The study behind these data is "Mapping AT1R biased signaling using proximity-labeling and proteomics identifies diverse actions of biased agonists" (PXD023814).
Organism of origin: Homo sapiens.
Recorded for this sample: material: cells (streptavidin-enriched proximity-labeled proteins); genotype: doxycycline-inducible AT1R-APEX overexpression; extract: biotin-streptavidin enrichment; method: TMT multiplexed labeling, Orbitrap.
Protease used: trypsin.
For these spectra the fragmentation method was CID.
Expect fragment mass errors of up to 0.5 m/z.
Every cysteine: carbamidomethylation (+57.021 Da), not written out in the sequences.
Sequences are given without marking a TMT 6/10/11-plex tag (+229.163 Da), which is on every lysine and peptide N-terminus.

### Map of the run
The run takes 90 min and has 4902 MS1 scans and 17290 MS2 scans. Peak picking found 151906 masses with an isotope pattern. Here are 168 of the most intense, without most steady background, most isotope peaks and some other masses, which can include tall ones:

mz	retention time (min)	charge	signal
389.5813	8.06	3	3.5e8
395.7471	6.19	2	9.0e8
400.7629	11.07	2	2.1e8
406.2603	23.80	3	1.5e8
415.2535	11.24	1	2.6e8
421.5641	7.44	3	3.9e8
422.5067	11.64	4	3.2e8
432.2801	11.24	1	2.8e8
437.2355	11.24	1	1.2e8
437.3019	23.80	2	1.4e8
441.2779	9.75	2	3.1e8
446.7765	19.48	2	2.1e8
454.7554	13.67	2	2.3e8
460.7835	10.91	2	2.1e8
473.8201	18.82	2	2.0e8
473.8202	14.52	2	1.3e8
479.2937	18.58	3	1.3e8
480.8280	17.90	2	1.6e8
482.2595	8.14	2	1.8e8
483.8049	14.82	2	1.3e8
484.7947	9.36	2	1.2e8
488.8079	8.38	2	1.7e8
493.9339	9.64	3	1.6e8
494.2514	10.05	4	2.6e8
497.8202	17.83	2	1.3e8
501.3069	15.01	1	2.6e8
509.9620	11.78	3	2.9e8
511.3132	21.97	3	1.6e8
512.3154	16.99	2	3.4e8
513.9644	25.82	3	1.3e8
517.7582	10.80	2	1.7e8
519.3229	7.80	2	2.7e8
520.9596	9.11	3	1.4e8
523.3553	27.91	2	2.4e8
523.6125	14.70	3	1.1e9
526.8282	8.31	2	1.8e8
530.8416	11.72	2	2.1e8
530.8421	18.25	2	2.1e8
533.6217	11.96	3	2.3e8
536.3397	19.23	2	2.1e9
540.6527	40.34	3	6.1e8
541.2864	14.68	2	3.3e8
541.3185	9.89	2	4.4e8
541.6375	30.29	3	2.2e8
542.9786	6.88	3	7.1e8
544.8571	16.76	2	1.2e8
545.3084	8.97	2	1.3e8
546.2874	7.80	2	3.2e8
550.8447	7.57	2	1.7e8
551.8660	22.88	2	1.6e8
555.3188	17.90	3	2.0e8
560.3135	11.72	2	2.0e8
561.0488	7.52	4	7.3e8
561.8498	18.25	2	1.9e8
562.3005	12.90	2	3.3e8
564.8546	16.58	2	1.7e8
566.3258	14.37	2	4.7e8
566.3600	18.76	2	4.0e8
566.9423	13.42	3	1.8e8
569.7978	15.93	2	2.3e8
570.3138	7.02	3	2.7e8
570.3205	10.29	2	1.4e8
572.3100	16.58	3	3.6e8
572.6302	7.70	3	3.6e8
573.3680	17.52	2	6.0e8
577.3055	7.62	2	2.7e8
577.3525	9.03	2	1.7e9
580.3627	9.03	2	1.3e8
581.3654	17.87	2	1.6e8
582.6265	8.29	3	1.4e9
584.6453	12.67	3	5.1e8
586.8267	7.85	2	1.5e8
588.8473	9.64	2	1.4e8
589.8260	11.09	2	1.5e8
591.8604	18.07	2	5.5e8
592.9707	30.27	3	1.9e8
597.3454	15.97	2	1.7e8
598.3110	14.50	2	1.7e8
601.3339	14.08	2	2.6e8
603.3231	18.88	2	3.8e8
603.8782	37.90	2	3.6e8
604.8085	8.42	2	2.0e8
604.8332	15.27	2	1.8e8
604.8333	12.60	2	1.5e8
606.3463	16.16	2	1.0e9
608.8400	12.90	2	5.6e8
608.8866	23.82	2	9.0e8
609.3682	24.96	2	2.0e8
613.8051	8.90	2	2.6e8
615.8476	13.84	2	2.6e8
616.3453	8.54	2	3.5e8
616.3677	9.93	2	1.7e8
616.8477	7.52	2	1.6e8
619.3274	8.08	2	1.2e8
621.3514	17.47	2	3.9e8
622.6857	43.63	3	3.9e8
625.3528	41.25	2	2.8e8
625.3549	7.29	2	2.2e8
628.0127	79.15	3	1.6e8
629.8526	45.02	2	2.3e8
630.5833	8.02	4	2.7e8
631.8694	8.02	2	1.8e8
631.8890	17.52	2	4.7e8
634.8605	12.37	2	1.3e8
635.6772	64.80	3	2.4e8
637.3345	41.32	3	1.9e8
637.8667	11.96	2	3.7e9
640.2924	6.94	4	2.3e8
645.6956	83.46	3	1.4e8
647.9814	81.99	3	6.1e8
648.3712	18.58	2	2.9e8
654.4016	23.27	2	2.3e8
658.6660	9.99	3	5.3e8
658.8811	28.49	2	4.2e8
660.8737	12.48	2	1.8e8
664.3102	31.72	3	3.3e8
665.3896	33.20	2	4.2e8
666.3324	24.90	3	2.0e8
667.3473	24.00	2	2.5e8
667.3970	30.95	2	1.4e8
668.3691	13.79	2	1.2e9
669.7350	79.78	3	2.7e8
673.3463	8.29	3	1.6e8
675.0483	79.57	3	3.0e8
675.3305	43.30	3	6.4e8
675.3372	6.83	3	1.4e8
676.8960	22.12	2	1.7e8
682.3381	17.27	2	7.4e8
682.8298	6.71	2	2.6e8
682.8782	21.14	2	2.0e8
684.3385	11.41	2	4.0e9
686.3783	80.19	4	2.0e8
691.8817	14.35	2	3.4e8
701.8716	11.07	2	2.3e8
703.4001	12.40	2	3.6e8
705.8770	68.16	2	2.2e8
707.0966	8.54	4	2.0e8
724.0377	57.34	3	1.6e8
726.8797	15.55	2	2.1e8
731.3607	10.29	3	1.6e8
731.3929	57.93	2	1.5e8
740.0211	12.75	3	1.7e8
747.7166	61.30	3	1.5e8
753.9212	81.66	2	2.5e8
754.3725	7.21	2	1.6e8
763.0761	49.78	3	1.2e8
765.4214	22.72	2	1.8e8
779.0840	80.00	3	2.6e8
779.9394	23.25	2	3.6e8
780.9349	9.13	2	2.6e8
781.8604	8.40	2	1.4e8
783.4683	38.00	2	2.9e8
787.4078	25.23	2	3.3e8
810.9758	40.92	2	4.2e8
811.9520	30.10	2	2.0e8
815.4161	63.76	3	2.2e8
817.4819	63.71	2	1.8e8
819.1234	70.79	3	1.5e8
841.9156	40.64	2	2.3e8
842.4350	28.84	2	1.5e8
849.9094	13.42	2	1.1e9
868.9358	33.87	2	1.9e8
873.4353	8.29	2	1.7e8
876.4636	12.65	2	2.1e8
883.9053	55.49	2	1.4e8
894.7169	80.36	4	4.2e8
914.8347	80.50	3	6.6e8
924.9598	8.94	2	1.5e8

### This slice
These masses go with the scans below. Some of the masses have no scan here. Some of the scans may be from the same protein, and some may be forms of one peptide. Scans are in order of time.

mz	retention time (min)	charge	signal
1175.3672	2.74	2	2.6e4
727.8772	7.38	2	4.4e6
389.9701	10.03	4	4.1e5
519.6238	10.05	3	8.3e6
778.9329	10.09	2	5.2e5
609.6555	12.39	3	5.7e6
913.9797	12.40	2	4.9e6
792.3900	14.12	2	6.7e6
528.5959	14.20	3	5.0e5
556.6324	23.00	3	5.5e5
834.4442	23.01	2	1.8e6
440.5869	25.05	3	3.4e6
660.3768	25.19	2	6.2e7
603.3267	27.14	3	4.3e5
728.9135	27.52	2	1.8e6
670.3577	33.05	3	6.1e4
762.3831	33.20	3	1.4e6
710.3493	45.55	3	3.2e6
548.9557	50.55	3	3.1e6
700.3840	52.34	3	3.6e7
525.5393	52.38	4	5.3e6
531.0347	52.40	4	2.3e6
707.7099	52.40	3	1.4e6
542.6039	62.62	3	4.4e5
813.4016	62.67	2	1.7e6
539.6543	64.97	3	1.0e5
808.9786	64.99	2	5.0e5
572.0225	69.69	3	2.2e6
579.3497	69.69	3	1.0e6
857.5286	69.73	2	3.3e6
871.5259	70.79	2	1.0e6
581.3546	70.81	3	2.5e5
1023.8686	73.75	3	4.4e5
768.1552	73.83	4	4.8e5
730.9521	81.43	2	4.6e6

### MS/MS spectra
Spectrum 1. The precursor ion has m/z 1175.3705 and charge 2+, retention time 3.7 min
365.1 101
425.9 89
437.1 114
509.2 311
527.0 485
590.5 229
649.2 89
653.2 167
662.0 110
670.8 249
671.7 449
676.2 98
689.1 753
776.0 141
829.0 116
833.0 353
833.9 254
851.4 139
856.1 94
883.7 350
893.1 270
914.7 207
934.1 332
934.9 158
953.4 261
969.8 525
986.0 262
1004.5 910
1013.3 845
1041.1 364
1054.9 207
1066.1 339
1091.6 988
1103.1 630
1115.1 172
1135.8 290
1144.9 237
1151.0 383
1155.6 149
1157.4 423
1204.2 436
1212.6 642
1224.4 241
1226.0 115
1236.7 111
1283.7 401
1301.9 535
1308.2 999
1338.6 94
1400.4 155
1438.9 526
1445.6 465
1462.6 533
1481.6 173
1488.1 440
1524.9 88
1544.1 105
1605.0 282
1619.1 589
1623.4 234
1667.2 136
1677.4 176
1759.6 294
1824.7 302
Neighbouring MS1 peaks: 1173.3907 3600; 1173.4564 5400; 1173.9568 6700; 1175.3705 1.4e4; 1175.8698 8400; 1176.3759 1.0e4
Fragment matches: none
Hits: no peptide assigned

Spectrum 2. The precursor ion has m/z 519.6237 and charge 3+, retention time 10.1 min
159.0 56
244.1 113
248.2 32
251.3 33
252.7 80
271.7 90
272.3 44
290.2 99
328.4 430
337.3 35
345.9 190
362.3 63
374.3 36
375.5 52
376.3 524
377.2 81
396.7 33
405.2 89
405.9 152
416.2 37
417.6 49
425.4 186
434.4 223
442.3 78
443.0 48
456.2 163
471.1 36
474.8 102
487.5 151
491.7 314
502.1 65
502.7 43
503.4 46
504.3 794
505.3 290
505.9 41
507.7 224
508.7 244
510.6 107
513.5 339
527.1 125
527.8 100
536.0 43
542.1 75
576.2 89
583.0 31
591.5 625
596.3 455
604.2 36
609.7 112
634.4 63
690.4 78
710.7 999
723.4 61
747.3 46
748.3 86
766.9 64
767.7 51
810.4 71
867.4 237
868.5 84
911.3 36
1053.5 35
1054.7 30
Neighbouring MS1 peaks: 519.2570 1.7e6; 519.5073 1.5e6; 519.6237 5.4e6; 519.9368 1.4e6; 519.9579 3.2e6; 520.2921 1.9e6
Fragment matches: 376.3 is y1, 504.3 is y2, 252.7 is y2(2+), 690.4 is y3, 345.9 is y3(2+), 747.3 is y4, 374.3 is y4(2+), 474.8 is y6(2+), 596.3 is y8(2+), 723.4 is b4, 362.3 is b4(2+), 810.4 is b5, 405.9 is b5(2+), 867.4 is b6, 434.4 is b6(2+), 1053.5 is b7, 527.1 is b7(2+), 591.5 is b8(2+), 425.4 is b6-H2O(2+), 513.5 is prec-H2O(3+), 159.0 is imm(W), 377.2 is y1 isotope, 505.3 is y2 isotope, 868.5 is b6 isotope
Hits:
1) HLENSGWQK (99%)
From: Plastin-3 (PLS3, P13797)

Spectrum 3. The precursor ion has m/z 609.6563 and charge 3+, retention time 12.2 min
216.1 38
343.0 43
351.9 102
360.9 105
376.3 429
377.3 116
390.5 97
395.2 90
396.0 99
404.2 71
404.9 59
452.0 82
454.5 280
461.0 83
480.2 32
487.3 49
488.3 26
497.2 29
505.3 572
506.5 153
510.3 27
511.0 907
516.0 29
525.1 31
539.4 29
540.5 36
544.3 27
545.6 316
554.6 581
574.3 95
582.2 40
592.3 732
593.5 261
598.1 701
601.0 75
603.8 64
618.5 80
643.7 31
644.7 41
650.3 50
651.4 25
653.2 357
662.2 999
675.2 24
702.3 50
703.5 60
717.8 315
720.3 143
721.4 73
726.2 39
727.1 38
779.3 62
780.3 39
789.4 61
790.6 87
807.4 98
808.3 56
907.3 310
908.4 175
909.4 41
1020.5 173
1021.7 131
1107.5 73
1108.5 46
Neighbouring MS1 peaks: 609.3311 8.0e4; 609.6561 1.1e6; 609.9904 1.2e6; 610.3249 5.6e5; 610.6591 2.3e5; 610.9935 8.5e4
Fragment matches: 376.3 is y1, 505.3 is y2, 592.3 is y3, 720.3 is y4, 360.9 is y4(2+), 807.4 is y5, 404.2 is y5(2+), 461.0 is y6(2+), 650.3 is b3, 779.3 is b4, 907.3 is b5, 454.5 is b5(2+), 1020.5 is b6, 511.0 is b6(2+), 1107.5 is b7, 554.6 is b7(2+), 618.5 is b8(2+), 662.2 is b9(2+), 574.3 is y3-H2O, 702.3 is y4-H2O, 789.4 is y5-H2O, 395.2 is y5-H2O(2+), 377.3 is y1 isotope, 506.5 is y2 isotope, 593.5 is y3 isotope, 651.4 is b3 isotope, 721.4 is y4 isotope, 780.3 is b4 isotope, 808.3 is y5 isotope, 908.4 is b5 isotope, 1108.5 is b7 isotope
Hits:
1) EQYEQLSQSEK (99%)
From: Partitioning defective 3 homolog (PARD3, Q8TEW0)

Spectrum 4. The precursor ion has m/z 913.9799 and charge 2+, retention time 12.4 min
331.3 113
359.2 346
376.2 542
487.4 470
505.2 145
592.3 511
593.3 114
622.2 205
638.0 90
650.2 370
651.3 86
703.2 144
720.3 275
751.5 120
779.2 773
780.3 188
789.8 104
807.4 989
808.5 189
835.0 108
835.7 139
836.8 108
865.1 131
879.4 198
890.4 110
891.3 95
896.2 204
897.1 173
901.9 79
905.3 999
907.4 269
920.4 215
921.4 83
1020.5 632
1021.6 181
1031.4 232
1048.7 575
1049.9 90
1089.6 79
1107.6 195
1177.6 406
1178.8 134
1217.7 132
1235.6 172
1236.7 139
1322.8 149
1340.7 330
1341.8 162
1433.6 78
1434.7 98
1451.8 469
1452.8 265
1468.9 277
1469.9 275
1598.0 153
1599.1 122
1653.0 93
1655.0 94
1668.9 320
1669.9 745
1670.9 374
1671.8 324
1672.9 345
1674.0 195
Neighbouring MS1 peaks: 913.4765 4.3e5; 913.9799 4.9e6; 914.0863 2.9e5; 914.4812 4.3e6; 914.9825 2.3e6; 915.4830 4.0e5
The same neutral mass as scan 3, at another charge and at about the same time. The peaks in common include that scan's b5, b6, b7, y1, y2, y3, y4 and y5.
Fragment matches: 376.2 is y1, 505.2 is y2, 592.3 is y3, 720.3 is y4, 807.4 is y5, 920.4 is y6, 1048.7 is y7, 1177.6 is y8, 1340.7 is y9, 1468.9 is y10, 359.2 is b1, 487.4 is b2, 650.2 is b3, 779.2 is b4, 907.4 is b5, 1020.5 is b6, 1107.6 is b7, 1235.6 is b8, 1451.8 is b10, 890.4 is b5-NH3, 1089.6 is b7-H2O, 1217.7 is b8-H2O, 1433.6 is b10-H2O, 1434.7 is b10-NH3, 331.3 is a1, 622.2 is a3, 751.5 is a4, 879.4 is a5, 1322.8 is b9 or y9-H2O, 905.3 is prec-H2O(2+), 593.3 is y3 isotope, 651.3 is b3 isotope, 780.3 is b4 isotope, 808.5 is y5 isotope, 921.4 is y6 isotope, 1021.6 is b6 isotope, 1049.9 is y7 isotope, 1178.8 is y8 isotope, 1236.7 is b8 isotope, 1341.8 is y9 isotope, 1452.8 is b10 isotope, 1469.9 is y10 isotope
Hits:
1) EQYEQLSQSEK (99%)
From: Partitioning defective 3 homolog (PARD3, Q8TEW0)

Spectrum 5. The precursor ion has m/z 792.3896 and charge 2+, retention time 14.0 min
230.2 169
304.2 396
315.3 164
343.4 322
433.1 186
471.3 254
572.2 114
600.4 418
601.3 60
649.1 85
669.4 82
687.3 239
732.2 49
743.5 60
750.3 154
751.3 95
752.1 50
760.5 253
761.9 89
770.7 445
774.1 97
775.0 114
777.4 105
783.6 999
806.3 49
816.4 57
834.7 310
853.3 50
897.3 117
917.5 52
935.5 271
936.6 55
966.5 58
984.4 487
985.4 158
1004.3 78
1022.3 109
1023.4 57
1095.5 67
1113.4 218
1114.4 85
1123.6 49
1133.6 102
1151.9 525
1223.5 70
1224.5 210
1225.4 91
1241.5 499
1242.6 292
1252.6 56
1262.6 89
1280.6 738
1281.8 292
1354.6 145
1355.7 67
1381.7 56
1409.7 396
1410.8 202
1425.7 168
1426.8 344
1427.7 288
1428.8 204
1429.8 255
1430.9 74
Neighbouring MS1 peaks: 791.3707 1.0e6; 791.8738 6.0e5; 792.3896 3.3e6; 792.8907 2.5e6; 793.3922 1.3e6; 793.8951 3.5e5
Fragment matches: 304.2 is y2, 433.1 is y3, 649.1 is y5, 750.3 is y6, 897.3 is y7, 984.4 is y8, 1113.4 is y9, 1241.5 is y10, 343.4 is b1, 471.3 is b2, 600.4 is b3, 687.3 is b4, 935.5 is b6, 1022.3 is b7, 1280.6 is b9, 1409.7 is b10, 732.2 is y6-H2O, 966.5 is y8-H2O, 1095.5 is y9-H2O, 1223.5 is y10-H2O, 1224.5 is y10-NH3, 669.4 is b4-H2O, 816.4 is b5-H2O, 917.5 is b6-H2O, 1133.6 is b8-H2O, 1262.6 is b9-H2O, 315.3 is a1, 572.2 is a3, 806.3 is a5, 1123.6 is a8, 1252.6 is a9, 1381.7 is a10, 783.6 is prec-H2O(2+), 601.3 is b3 isotope, 751.3 is y6 isotope, 936.6 is b6 isotope, 985.4 is y8 isotope, 1023.4 is b7 isotope, 1114.4 is y9 isotope, 1225.4 is y10-NH3 isotope, 1242.6 is y10 isotope, 1281.8 is b9 isotope, 1410.8 is b10 isotope
Hits:
1) IQESFTSEEER (99%)
From: Partitioning defective 3 homolog (PARD3, Q8TEW0)

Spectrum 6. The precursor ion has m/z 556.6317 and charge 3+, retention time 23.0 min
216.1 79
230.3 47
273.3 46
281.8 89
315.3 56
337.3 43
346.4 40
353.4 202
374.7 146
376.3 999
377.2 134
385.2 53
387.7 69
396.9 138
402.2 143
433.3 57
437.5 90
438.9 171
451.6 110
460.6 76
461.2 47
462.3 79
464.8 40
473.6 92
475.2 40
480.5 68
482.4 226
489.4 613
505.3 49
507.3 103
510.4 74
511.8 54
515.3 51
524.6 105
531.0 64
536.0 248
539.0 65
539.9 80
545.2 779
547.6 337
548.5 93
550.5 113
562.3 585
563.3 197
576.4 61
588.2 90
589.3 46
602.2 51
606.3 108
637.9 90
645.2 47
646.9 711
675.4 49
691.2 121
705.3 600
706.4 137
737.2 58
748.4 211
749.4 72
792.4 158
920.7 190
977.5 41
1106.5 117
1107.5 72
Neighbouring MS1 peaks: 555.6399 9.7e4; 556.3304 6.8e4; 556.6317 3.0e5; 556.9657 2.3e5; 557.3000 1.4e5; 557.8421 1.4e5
Fragment matches: 376.3 is y1, 562.3 is y2, 281.8 is y2(2+), 691.2 is y3, 748.4 is y4, 374.7 is y4(2+), 438.9 is y5(2+), 482.4 is y6(2+), 462.3 is b2, 606.3 is b4, 705.3 is b5, 353.4 is b5(2+), 792.4 is b6, 396.9 is b6(2+), 977.5 is b8, 489.4 is b8(2+), 1106.5 is b9, 646.9 is b10(2+), 588.2 is b4-H2O, 387.7 is b6-H2O(2+), 451.6 is b7-H2O(2+), 637.9 is b10-H2O(2+), 377.2 is y1 isotope, 563.3 is y2 isotope, 589.3 is b4-H2O isotope, 706.4 is b5 isotope, 749.4 is y4 isotope, 1107.5 is b9 isotope
Hits:
1) MTSGVSQGEWK (99%)
From: Trinucleotide repeat-containing gene 6B protein (TNRC6B, Q9UPQ9)

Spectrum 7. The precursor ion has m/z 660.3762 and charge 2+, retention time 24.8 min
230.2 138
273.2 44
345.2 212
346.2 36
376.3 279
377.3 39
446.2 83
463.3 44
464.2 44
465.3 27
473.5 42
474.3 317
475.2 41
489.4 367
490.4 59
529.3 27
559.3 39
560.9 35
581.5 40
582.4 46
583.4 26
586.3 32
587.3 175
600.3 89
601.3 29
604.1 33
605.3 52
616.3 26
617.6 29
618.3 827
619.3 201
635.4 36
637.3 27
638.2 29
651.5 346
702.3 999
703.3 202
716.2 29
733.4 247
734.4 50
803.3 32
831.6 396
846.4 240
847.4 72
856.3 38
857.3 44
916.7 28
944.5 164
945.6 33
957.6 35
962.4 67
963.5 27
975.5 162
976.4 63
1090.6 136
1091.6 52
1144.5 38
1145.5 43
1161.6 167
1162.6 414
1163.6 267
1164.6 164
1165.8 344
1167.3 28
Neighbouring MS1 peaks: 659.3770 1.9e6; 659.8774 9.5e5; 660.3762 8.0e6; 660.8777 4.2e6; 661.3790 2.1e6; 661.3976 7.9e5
Fragment matches: 376.3 is y1, 489.4 is y2, 618.3 is y3, 733.4 is y4, 846.4 is y5, 975.5 is y6, 345.2 is b1, 474.3 is b2, 587.3 is b3, 702.3 is b4, 831.6 is b5, 944.5 is b6, 600.3 is y3-H2O, 957.6 is y6-H2O, 446.2 is a2, 559.3 is a3, 651.5 is prec-H2O(2+), 377.3 is y1 isotope, 475.2 is b2 isotope, 490.4 is y2 isotope, 619.3 is y3 isotope, 703.3 is b4 isotope, 734.4 is y4 isotope, 847.4 is y5 isotope, 945.6 is b6 isotope, 976.4 is y6 isotope
Hits:
1) DELDELK (99%)
From: Plastin-3 (PLS3, P13797)

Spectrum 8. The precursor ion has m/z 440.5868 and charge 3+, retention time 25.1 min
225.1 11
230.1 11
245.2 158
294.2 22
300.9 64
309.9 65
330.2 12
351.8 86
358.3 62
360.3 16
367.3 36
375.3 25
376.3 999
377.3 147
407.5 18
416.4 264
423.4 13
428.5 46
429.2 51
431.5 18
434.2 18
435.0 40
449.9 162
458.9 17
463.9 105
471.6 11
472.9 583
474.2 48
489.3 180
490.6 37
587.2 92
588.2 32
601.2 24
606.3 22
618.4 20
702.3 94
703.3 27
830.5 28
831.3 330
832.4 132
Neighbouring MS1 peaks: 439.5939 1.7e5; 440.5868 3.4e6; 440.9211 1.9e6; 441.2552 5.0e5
The same neutral mass as scan 7, in a different charge state and at about the same time. Recurring here: that scan's b2, b3, b4, b5, y1, y2 and y3.
Fragment matches: 376.3 is y1, 489.3 is y2, 245.2 is y2(2+), 618.4 is y3, 309.9 is y3(2+), 367.3 is y4(2+), 474.2 is b2, 587.2 is b3, 702.3 is b4, 351.8 is b4(2+), 831.3 is b5, 416.4 is b5(2+), 472.9 is b6(2+), 463.9 is b6-H2O(2+), 377.3 is y1 isotope, 588.2 is b3 isotope, 703.3 is b4 isotope, 832.4 is b5 isotope
Hits:
1) DELDELK (99%)
From: Plastin-3 (PLS3, P13797)

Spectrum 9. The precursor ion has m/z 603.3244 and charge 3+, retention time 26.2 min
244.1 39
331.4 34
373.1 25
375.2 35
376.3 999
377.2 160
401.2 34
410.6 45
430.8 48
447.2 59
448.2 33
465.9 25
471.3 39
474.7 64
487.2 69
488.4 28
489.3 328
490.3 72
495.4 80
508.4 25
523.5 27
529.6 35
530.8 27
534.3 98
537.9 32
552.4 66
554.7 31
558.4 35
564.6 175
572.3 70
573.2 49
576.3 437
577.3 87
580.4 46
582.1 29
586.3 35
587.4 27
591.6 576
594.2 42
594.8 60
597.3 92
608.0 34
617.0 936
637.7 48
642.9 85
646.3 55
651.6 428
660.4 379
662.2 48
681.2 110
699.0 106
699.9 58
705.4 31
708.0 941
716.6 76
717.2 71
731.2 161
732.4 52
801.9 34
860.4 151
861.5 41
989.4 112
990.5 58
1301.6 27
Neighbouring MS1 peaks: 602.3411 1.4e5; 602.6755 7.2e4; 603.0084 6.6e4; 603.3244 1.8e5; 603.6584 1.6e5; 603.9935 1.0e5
Fragment matches: 376.3 is y1, 489.3 is y2, 576.3 is y3, 705.4 is y4, 474.7 is y6(2+), 487.2 is b2, 731.2 is b4, 860.4 is b5, 430.8 is b5(2+), 989.4 is b6, 495.4 is b6(2+), 617.0 is b8(2+), 660.4 is b9(2+), 471.3 is y2-H2O, 558.4 is y3-H2O, 708.0 is b10-H2O(2+), 572.3 is a3, 597.3 is prec-H2O(3+), 377.2 is y1 isotope, 488.4 is b2 isotope, 490.3 is y2 isotope, 577.3 is y3 isotope, 732.4 is b4 isotope, 861.5 is b5 isotope, 990.5 is b6 isotope
Hits:
1) EQLMEENESLK (99%)
From: Bridge-like lipid transfer protein family member 3B (BLTP3B, A0JNW5)

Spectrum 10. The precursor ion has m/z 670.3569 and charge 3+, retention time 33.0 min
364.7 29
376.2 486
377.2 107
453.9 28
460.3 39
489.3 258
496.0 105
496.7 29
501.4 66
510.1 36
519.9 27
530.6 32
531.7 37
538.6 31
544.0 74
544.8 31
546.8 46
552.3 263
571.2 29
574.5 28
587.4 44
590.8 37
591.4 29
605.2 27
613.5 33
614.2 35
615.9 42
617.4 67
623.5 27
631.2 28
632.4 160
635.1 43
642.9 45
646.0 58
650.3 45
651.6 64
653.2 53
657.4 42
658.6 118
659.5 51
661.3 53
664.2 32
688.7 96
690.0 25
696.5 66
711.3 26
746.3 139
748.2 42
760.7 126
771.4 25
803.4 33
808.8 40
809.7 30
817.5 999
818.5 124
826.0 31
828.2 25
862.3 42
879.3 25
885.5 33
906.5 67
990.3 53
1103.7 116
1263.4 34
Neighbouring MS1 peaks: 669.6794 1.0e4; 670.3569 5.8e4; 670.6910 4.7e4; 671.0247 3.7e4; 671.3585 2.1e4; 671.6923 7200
Fragment matches: 376.2 is y1, 489.3 is y2, 617.4 is y3, 746.3 is y4, 906.5 is y5, 460.3 is b2, 661.3 is b4, 496.0 is b7(2+), 1103.7 is b8, 552.3 is b8(2+), 632.4 is b9(2+), 760.7 is b11(2+), 817.5 is b12(2+), 377.2 is y1 isotope
Hits:
1) VMNSSNQLCEQLK (99%)
From: Enhancer of filamentation 1 (NEDD9, Q14511)

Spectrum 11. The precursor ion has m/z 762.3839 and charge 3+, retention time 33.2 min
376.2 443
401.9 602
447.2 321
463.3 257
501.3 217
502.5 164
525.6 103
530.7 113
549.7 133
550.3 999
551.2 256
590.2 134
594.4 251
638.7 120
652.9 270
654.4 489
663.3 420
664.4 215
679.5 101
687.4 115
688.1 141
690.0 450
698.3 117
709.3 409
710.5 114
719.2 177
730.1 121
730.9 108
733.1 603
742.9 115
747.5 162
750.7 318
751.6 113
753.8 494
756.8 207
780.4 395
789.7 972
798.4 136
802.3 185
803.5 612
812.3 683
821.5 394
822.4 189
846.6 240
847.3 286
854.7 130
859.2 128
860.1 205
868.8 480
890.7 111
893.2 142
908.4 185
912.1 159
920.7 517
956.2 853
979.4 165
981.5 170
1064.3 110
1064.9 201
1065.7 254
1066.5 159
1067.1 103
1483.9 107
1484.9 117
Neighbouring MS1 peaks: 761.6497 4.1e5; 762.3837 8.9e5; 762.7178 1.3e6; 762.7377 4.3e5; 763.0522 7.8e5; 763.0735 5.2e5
Fragment matches: 376.2 is y1, 463.3 is y2, 550.3 is y3, 663.3 is y4, 821.5 is y6, 981.5 is y7, 893.2 is y14(2+), 501.3 is b2, 687.4 is b3, 802.3 is b4, 401.9 is b4(2+), 530.7 is b7(2+), 652.9 is b9(2+), 733.1 is b10(2+), 812.3 is b12(2+), 868.8 is b13(2+), 912.1 is b14(2+), 551.2 is y3 isotope, 664.4 is y4 isotope, 822.4 is y6 isotope
Hits:
1) RDWDNSGPFCGTISSK (99%)
From: Protein PALS2 (PALS2, Q9NZW5)

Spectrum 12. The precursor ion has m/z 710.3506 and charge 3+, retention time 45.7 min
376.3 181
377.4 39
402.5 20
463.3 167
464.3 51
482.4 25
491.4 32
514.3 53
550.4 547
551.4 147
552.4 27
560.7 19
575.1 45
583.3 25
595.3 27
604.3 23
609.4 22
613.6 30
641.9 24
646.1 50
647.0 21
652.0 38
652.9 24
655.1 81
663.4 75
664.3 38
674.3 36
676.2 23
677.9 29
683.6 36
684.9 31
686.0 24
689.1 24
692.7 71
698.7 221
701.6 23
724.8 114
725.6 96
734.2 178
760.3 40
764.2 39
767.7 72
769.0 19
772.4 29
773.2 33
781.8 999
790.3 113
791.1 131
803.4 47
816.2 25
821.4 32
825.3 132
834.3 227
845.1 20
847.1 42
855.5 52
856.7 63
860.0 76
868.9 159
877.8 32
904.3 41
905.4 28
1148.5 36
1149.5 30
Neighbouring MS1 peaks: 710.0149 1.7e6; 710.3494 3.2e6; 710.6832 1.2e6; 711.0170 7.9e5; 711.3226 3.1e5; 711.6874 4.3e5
Relative to scan 11, the neutral mass is about 156.10 Da lighter. Shared peaks include scan 11's y1, y2, y3 and y4. Moved by the same mass, divided by the ion's charge: scan 11's b10(2+) to 655.1 (b9(2+) here), b13(2+) to 790.3 (b12(2+) here), b14(2+) to 834.3 (b13(2+) here).
Fragment matches: 376.3 is y1, 463.3 is y2, 550.4 is y3, 663.4 is y4, 491.4 is y7(2+), 641.9 is y10(2+), 760.3 is b4, 904.3 is b6, 1148.5 is b8, 655.1 is b9(2+), 790.3 is b12(2+), 834.3 is b13(2+), 724.8 is b11-H2O(2+), 734.2 is b11(2+) or y12-NH3(2+), 781.8 is b12-H2O(2+) or b12-NH3(2+), 868.9 is b14-H2O(2+) or b14-NH3(2+), 377.4 is y1 isotope, 464.3 is y2 isotope, 551.4 is y3 isotope, 664.3 is y4 isotope, 905.4 is b6 isotope, 1149.5 is b8 isotope
Hits:
1) DWDNSGPFCGTISSK (99%)
From: Protein PALS2 (PALS2, Q9NZW5)

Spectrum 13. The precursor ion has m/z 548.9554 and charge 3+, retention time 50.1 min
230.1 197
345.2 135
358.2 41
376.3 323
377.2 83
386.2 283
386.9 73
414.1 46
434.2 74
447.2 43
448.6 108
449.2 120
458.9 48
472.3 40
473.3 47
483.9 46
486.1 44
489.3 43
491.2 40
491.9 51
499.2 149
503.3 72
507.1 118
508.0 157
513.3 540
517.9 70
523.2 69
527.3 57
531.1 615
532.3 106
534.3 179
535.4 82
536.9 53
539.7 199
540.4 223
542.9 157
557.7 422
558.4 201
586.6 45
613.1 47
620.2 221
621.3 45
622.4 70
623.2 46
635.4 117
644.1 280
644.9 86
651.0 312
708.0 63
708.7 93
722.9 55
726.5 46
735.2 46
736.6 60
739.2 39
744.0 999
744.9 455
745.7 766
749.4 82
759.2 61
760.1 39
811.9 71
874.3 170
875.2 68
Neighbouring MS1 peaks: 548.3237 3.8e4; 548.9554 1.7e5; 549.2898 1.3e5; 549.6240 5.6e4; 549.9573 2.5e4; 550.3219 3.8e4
Fragment matches: 376.3 is y1, 507.1 is y2, 620.2 is y3, 749.4 is y4, 557.7 is y7(2+), 622.4 is y8(2+), 651.0 is y9(2+), 345.2 is b1, 531.1 is b3, 448.6 is b6(2+), 513.3 is b7(2+), 635.4 is b9(2+), 358.2 is y1-H2O, 503.3 is a3, 542.9 is prec-H2O(3+), 377.2 is y1 isotope, 532.3 is b3 isotope, 621.3 is y3 isotope
Hits:
1) DGETLEELMK with a sodium ion in place of a proton (+21.982 Da); the site is not settled (90%)
From: Plastin-3 (PLS3, P13797)

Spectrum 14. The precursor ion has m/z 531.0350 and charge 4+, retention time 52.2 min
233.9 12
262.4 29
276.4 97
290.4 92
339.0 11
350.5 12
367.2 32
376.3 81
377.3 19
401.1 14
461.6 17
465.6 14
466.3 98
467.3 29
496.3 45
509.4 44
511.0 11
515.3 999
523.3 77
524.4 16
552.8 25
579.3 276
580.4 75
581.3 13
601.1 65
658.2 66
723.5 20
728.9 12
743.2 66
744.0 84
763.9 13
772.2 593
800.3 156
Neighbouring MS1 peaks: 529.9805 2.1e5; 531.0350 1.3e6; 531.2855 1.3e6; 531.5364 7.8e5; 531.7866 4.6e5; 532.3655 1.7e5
Fragment matches: 376.3 is y1, 523.3 is y2, 262.4 is y2(2+), 601.1 is y8(2+), 723.5 is y10(2+), 772.2 is y11(2+), 367.2 is b1, 466.3 is b2, 579.3 is b3, 290.4 is b3(2+), 743.2 is b11(2+), 800.3 is b12(2+), 377.3 is y1 isotope, 467.3 is b2 isotope, 524.4 is y2 isotope, 580.4 is b3 isotope
Hits:
1) HVIPMNPNTDDLFK, carrying a sodium ion in place of a proton (+21.982 Da) at an undetermined site (90%)
From: Plastin-3 (PLS3, P13797)

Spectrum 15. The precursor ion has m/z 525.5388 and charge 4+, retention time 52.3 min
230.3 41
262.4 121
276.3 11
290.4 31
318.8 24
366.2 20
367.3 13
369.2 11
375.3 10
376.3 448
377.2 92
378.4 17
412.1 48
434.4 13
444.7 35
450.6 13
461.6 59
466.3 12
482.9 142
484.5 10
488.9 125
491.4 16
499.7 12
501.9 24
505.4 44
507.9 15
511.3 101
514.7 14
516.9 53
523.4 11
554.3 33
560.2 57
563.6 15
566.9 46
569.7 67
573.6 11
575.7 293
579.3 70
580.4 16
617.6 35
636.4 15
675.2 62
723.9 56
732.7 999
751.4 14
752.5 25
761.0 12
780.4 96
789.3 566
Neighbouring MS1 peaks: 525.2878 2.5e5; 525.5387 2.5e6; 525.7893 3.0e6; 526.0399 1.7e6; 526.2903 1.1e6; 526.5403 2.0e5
Compared with scan 14, the neutral mass is about 21.98 Da lighter. The peaks in common include scan 14's b3, b3(2+), y1 and y2(2+). Moved by the same mass, divided by the ion's charge: that scan's b12(2+) to 789.3.
Fragment matches: 376.3 is y1, 262.4 is y2(2+), 318.8 is y3(2+), 579.3 is b3, 290.4 is b3(2+), 566.9 is b8(2+), 617.6 is b9(2+), 732.7 is b11(2+), 789.3 is b12(2+), 780.4 is b12-NH3(2+) or b12-H2O(2+), 377.2 is y1 isotope, 580.4 is b3 isotope
Hits:
1) HVIPMNPNTDDLFK (99%)
From: Plastin-3 (PLS3, P13797)

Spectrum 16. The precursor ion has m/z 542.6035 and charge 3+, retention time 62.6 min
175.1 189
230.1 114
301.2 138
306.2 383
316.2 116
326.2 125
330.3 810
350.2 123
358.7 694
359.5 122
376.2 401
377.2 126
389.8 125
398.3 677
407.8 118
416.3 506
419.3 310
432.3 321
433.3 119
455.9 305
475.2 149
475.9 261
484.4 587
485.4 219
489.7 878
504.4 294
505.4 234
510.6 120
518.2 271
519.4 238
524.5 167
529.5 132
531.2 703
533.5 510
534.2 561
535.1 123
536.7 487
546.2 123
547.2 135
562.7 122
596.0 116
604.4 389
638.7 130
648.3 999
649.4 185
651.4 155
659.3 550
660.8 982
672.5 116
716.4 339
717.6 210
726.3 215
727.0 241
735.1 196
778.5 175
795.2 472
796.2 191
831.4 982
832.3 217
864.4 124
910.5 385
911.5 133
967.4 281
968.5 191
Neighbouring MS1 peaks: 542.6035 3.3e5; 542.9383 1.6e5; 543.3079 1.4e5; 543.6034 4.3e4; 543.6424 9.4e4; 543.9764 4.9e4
Fragment matches: 175.1 is y1, 306.2 is y2, 419.3 is y3, 534.2 is y4, 648.3 is y5, 398.3 is y6(2+), 910.5 is y7, 455.9 is y7(2+), 967.4 is y8, 484.4 is y8(2+), 301.2 is b1, 432.3 is b2, 546.2 is b3, 659.3 is b4, 716.4 is b5, 831.4 is b6, 416.3 is b6(2+), 489.7 is b7(2+), 604.4 is b9(2+), 660.8 is b10(2+), 726.3 is b11(2+), 536.7 is prec-H2O(3+), 433.3 is b2 isotope, 535.1 is y4 isotope, 649.4 is y5 isotope, 832.3 is b6 isotope, 911.5 is y7 isotope, 968.5 is y8 isotope
Hits:
1) AMNLGDFNDIMR (99%)
From: Trinucleotide repeat-containing gene 6B protein (TNRC6B, Q9UPQ9)

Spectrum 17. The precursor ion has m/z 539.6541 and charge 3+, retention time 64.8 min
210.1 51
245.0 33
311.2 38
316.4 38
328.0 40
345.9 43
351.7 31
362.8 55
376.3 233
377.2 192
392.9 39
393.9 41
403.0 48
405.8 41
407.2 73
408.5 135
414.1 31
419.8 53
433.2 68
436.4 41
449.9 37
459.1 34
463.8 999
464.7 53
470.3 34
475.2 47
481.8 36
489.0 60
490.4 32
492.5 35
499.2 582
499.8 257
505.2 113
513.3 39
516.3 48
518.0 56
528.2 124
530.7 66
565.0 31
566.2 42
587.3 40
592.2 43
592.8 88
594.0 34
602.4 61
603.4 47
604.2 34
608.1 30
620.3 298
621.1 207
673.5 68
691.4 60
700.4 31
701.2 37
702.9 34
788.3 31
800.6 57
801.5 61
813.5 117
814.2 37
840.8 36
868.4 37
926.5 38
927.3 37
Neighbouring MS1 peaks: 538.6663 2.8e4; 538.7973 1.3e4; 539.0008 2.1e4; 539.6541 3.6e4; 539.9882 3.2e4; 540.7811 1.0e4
Fragment matches: 376.3 is y1, 505.2 is y2, 620.3 is y3, 691.4 is y4, 587.3 is b3, 700.4 is b4, 813.5 is b5, 926.5 is b6, 463.8 is b6(2+), 499.2 is b7(2+)
Hits:
1) EDILLLADEK (99%)
From: G2 and S phase-expressed protein 1 (GTSE1, Q9NYZ3)

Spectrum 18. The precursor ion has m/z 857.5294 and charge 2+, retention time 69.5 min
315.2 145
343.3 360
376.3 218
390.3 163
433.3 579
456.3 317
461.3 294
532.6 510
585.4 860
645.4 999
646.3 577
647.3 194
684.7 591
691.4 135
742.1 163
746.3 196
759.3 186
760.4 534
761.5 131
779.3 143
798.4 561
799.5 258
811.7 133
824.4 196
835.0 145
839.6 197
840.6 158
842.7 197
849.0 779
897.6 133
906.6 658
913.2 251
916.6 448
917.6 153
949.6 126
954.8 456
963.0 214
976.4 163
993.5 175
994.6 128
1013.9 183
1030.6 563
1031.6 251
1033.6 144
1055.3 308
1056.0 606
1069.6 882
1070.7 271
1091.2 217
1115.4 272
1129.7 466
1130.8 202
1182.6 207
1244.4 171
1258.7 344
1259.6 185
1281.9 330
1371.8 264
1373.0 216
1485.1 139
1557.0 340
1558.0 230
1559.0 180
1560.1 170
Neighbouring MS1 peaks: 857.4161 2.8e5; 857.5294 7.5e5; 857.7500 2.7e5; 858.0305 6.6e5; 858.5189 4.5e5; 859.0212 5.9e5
Fragment matches: 376.3 is y1, 433.3 is y2, 532.6 is y3, 645.4 is y4, 760.4 is y5, 916.6 is y7, 1030.6 is y8, 1129.7 is y9, 1258.7 is y10, 1371.8 is y11, 343.3 is b1, 456.3 is b2, 585.4 is b3, 684.7 is b4, 798.4 is b5, 1069.6 is b8, 1182.6 is b9, 315.2 is a1, 849.0 is prec-H2O(2+), 761.5 is y5 isotope, 799.5 is b5 isotope, 917.6 is y7 isotope, 1031.6 is y8 isotope, 1070.7 is b8 isotope, 1130.8 is y9 isotope, 1259.6 is y10 isotope, 1373.0 is y11 isotope
Hits:
1) LIEVNGVDLVGK (99%)
From: Partitioning defective 3 homolog (PARD3, Q8TEW0)

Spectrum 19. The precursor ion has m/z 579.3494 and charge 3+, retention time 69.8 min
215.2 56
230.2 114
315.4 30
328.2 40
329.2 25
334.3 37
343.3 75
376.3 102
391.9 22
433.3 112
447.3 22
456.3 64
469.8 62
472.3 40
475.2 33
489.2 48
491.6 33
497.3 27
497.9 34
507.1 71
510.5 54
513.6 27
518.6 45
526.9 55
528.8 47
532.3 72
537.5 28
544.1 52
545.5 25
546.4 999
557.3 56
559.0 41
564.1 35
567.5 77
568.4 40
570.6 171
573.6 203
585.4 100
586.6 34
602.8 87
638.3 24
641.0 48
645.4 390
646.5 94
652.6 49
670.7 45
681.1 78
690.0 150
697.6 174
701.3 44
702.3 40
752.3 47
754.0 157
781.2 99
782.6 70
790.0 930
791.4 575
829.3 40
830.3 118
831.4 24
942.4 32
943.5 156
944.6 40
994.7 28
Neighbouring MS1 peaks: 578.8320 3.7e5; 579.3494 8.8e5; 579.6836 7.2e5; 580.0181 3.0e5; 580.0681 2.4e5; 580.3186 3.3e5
Relative to scan 18, this peptide measures about 21.98 Da heavier. Recurring here: scan 18's b1, b2, b3, y1, y2, y3 and y4. Shifted by that mass: scan 18's y5 to 782.6.
Fragment matches: 376.3 is y1, 433.3 is y2, 532.3 is y3, 645.4 is y4, 782.6 is y5, 469.8 is y7(2+), 526.9 is y8(2+), 641.0 is y10(2+), 697.6 is y11(2+), 343.3 is b1, 456.3 is b2, 585.4 is b3, 546.4 is b8(2+), 602.8 is b9(2+), 315.4 is a1, 573.6 is prec-H2O(3+), 646.5 is y4 isotope
Hits:
1) LIEVNGVDLVGK with a sodium ion in place of a proton (+21.982 Da) (unlocalised) (90%)
From: Partitioning defective 3 homolog (PARD3, Q8TEW0)

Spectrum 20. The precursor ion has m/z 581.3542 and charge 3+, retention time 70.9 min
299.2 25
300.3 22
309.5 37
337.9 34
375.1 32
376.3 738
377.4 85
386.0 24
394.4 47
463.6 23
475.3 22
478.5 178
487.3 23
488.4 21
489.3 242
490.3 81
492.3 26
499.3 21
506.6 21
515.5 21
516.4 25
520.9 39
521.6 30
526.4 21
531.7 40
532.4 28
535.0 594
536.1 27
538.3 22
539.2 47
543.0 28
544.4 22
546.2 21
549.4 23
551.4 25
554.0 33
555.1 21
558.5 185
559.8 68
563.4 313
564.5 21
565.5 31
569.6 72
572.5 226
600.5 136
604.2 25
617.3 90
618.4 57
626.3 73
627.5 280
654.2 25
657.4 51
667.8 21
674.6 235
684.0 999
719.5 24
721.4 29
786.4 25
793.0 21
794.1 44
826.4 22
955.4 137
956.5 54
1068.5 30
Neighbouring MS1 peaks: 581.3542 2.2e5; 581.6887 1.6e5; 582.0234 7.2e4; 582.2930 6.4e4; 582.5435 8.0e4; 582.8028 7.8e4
Fragment matches: 376.3 is y1, 489.3 is y2, 617.3 is y3, 674.6 is y4, 487.3 is b3, 600.5 is b4, 826.4 is b6, 955.4 is b7, 478.5 is b7(2+), 1068.5 is b8, 535.0 is b8(2+), 563.4 is b9(2+), 627.5 is b10(2+), 684.0 is b11(2+), 377.4 is y1 isotope, 490.3 is y2 isotope, 956.5 is b7 isotope
Hits:
1) LGSLPEEIGQLK (99%)
From: Leucine-rich repeat and calponin homology domain-containing protein 1 (LRCH1, Q9Y2L9)

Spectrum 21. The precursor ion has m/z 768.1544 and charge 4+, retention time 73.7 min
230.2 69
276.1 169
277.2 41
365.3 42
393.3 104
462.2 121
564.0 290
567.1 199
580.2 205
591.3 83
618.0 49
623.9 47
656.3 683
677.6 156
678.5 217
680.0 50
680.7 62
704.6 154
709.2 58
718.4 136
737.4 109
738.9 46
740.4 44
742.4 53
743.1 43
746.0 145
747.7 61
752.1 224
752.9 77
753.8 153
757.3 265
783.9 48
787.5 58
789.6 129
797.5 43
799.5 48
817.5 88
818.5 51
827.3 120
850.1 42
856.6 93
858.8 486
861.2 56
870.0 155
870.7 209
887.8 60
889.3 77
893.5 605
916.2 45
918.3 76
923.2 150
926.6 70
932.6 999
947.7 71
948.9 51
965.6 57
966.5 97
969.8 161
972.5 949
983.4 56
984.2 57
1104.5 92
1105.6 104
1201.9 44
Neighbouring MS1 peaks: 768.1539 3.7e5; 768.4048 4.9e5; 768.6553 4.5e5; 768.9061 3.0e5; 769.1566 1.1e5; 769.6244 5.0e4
Fragment matches: 276.1 is y2, 462.2 is y4, 591.3 is y5, 817.5 is y7, 918.3 is y8, 1104.5 is y9, 856.6 is y14(2+), 969.8 is y16(2+), 893.5 is y21(3+), 393.3 is b1, 567.1 is b6(2+), 680.0 is b8(2+), 737.4 is b9(2+), 870.0 is b11(2+), 365.3 is a1, 656.3 is b4-H2O or b13(3+), 818.5 is y7 isotope
Hits:
1) YPALTKPENQDIDWTLLEGETR with a sodium ion in place of a proton (+21.982 Da) (unlocalised) (90%)
From: Plastin-3 (PLS3, P13797)

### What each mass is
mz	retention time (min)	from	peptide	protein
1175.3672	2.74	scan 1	unassigned	-
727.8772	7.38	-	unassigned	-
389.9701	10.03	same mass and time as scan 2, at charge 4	HLENSGWQK	PLS3
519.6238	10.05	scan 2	HLENSGWQK	PLS3
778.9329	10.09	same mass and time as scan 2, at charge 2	HLENSGWQK	PLS3
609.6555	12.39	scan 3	EQYEQLSQSEK	PARD3
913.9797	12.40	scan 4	EQYEQLSQSEK	PARD3
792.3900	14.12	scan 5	IQESFTSEEER	PARD3
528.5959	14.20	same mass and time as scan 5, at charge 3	IQESFTSEEER	PARD3
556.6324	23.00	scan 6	MTSGVSQGEWK	TNRC6B
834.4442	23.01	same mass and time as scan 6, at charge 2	MTSGVSQGEWK	TNRC6B
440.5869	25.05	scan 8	DELDELK	PLS3
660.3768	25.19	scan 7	DELDELK	PLS3
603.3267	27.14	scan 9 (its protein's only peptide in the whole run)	EQLMEENESLK	BLTP3B (rests on one peptide)
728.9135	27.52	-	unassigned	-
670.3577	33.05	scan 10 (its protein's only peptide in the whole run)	VMNSSNQLCEQLK	NEDD9 (rests on one peptide)
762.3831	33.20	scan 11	RDWDNSGPFCGTISSK	PALS2
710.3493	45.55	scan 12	DWDNSGPFCGTISSK	PALS2
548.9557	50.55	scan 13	DGETLEELMK with a sodium ion in place of a proton (+21.982 Da) (unlocalised)	PLS3
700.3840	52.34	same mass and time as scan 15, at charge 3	HVIPMNPNTDDLFK	PLS3
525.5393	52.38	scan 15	HVIPMNPNTDDLFK	PLS3
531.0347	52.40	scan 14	HVIPMNPNTDDLFK, carrying a sodium ion in place of a proton (+21.982 Da) at an undetermined site	PLS3
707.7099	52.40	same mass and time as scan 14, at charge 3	HVIPMNPNTDDLFK plus a sodium ion in place of a proton (+21.982 Da), site not determined	PLS3
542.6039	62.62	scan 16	AMNLGDFNDIMR	TNRC6B
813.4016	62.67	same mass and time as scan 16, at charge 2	AMNLGDFNDIMR	TNRC6B
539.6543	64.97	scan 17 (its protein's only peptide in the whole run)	EDILLLADEK	GTSE1 (rests on one peptide)
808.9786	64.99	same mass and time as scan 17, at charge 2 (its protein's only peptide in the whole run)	EDILLLADEK	GTSE1 (rests on one peptide)
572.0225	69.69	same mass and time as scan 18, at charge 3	LIEVNGVDLVGK	PARD3
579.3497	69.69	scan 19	LIEVNGVDLVGK plus a sodium ion in place of a proton (+21.982 Da), site not determined	PARD3
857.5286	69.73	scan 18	LIEVNGVDLVGK	PARD3
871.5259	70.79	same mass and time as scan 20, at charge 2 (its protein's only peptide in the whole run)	LGSLPEEIGQLK	LRCH1 (rests on one peptide)
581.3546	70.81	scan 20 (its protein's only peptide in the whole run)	LGSLPEEIGQLK	LRCH1 (rests on one peptide)
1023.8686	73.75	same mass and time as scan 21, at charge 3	YPALTKPENQDIDWTLLEGETR + a sodium ion in place of a proton (+21.982 Da) (site open)	PLS3
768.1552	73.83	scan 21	YPALTKPENQDIDWTLLEGETR with a sodium ion in place of a proton (+21.982 Da); the site is not settled	PLS3
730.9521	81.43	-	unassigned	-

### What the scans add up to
- Scans 2, 7, 8, 13, 14, 15 and 21: 5 peptides of Plastin-3 (PLS3, P13797). These scans cover residues 12-18, 145-158, 257-266, 280-288 and 377-398 of its 630 residues.
- Scans 3, 4, 5, 18 and 19: 3 peptides of Partitioning defective 3 homolog (PARD3, Q8TEW0). These scans cover residues 364-374, 511-522 and 1043-1053 of its 1356 residues.
- Scans 6 and 16: 2 peptides of Trinucleotide repeat-containing gene 6B protein (TNRC6B, Q9UPQ9). These scans cover residues 502-512 and 1101-1112 of its 1833 residues.
- Scans 11 and 12: 2 peptides of Protein PALS2 (PALS2, Q9NZW5). These scans cover residues 289-304 of its 540 residues.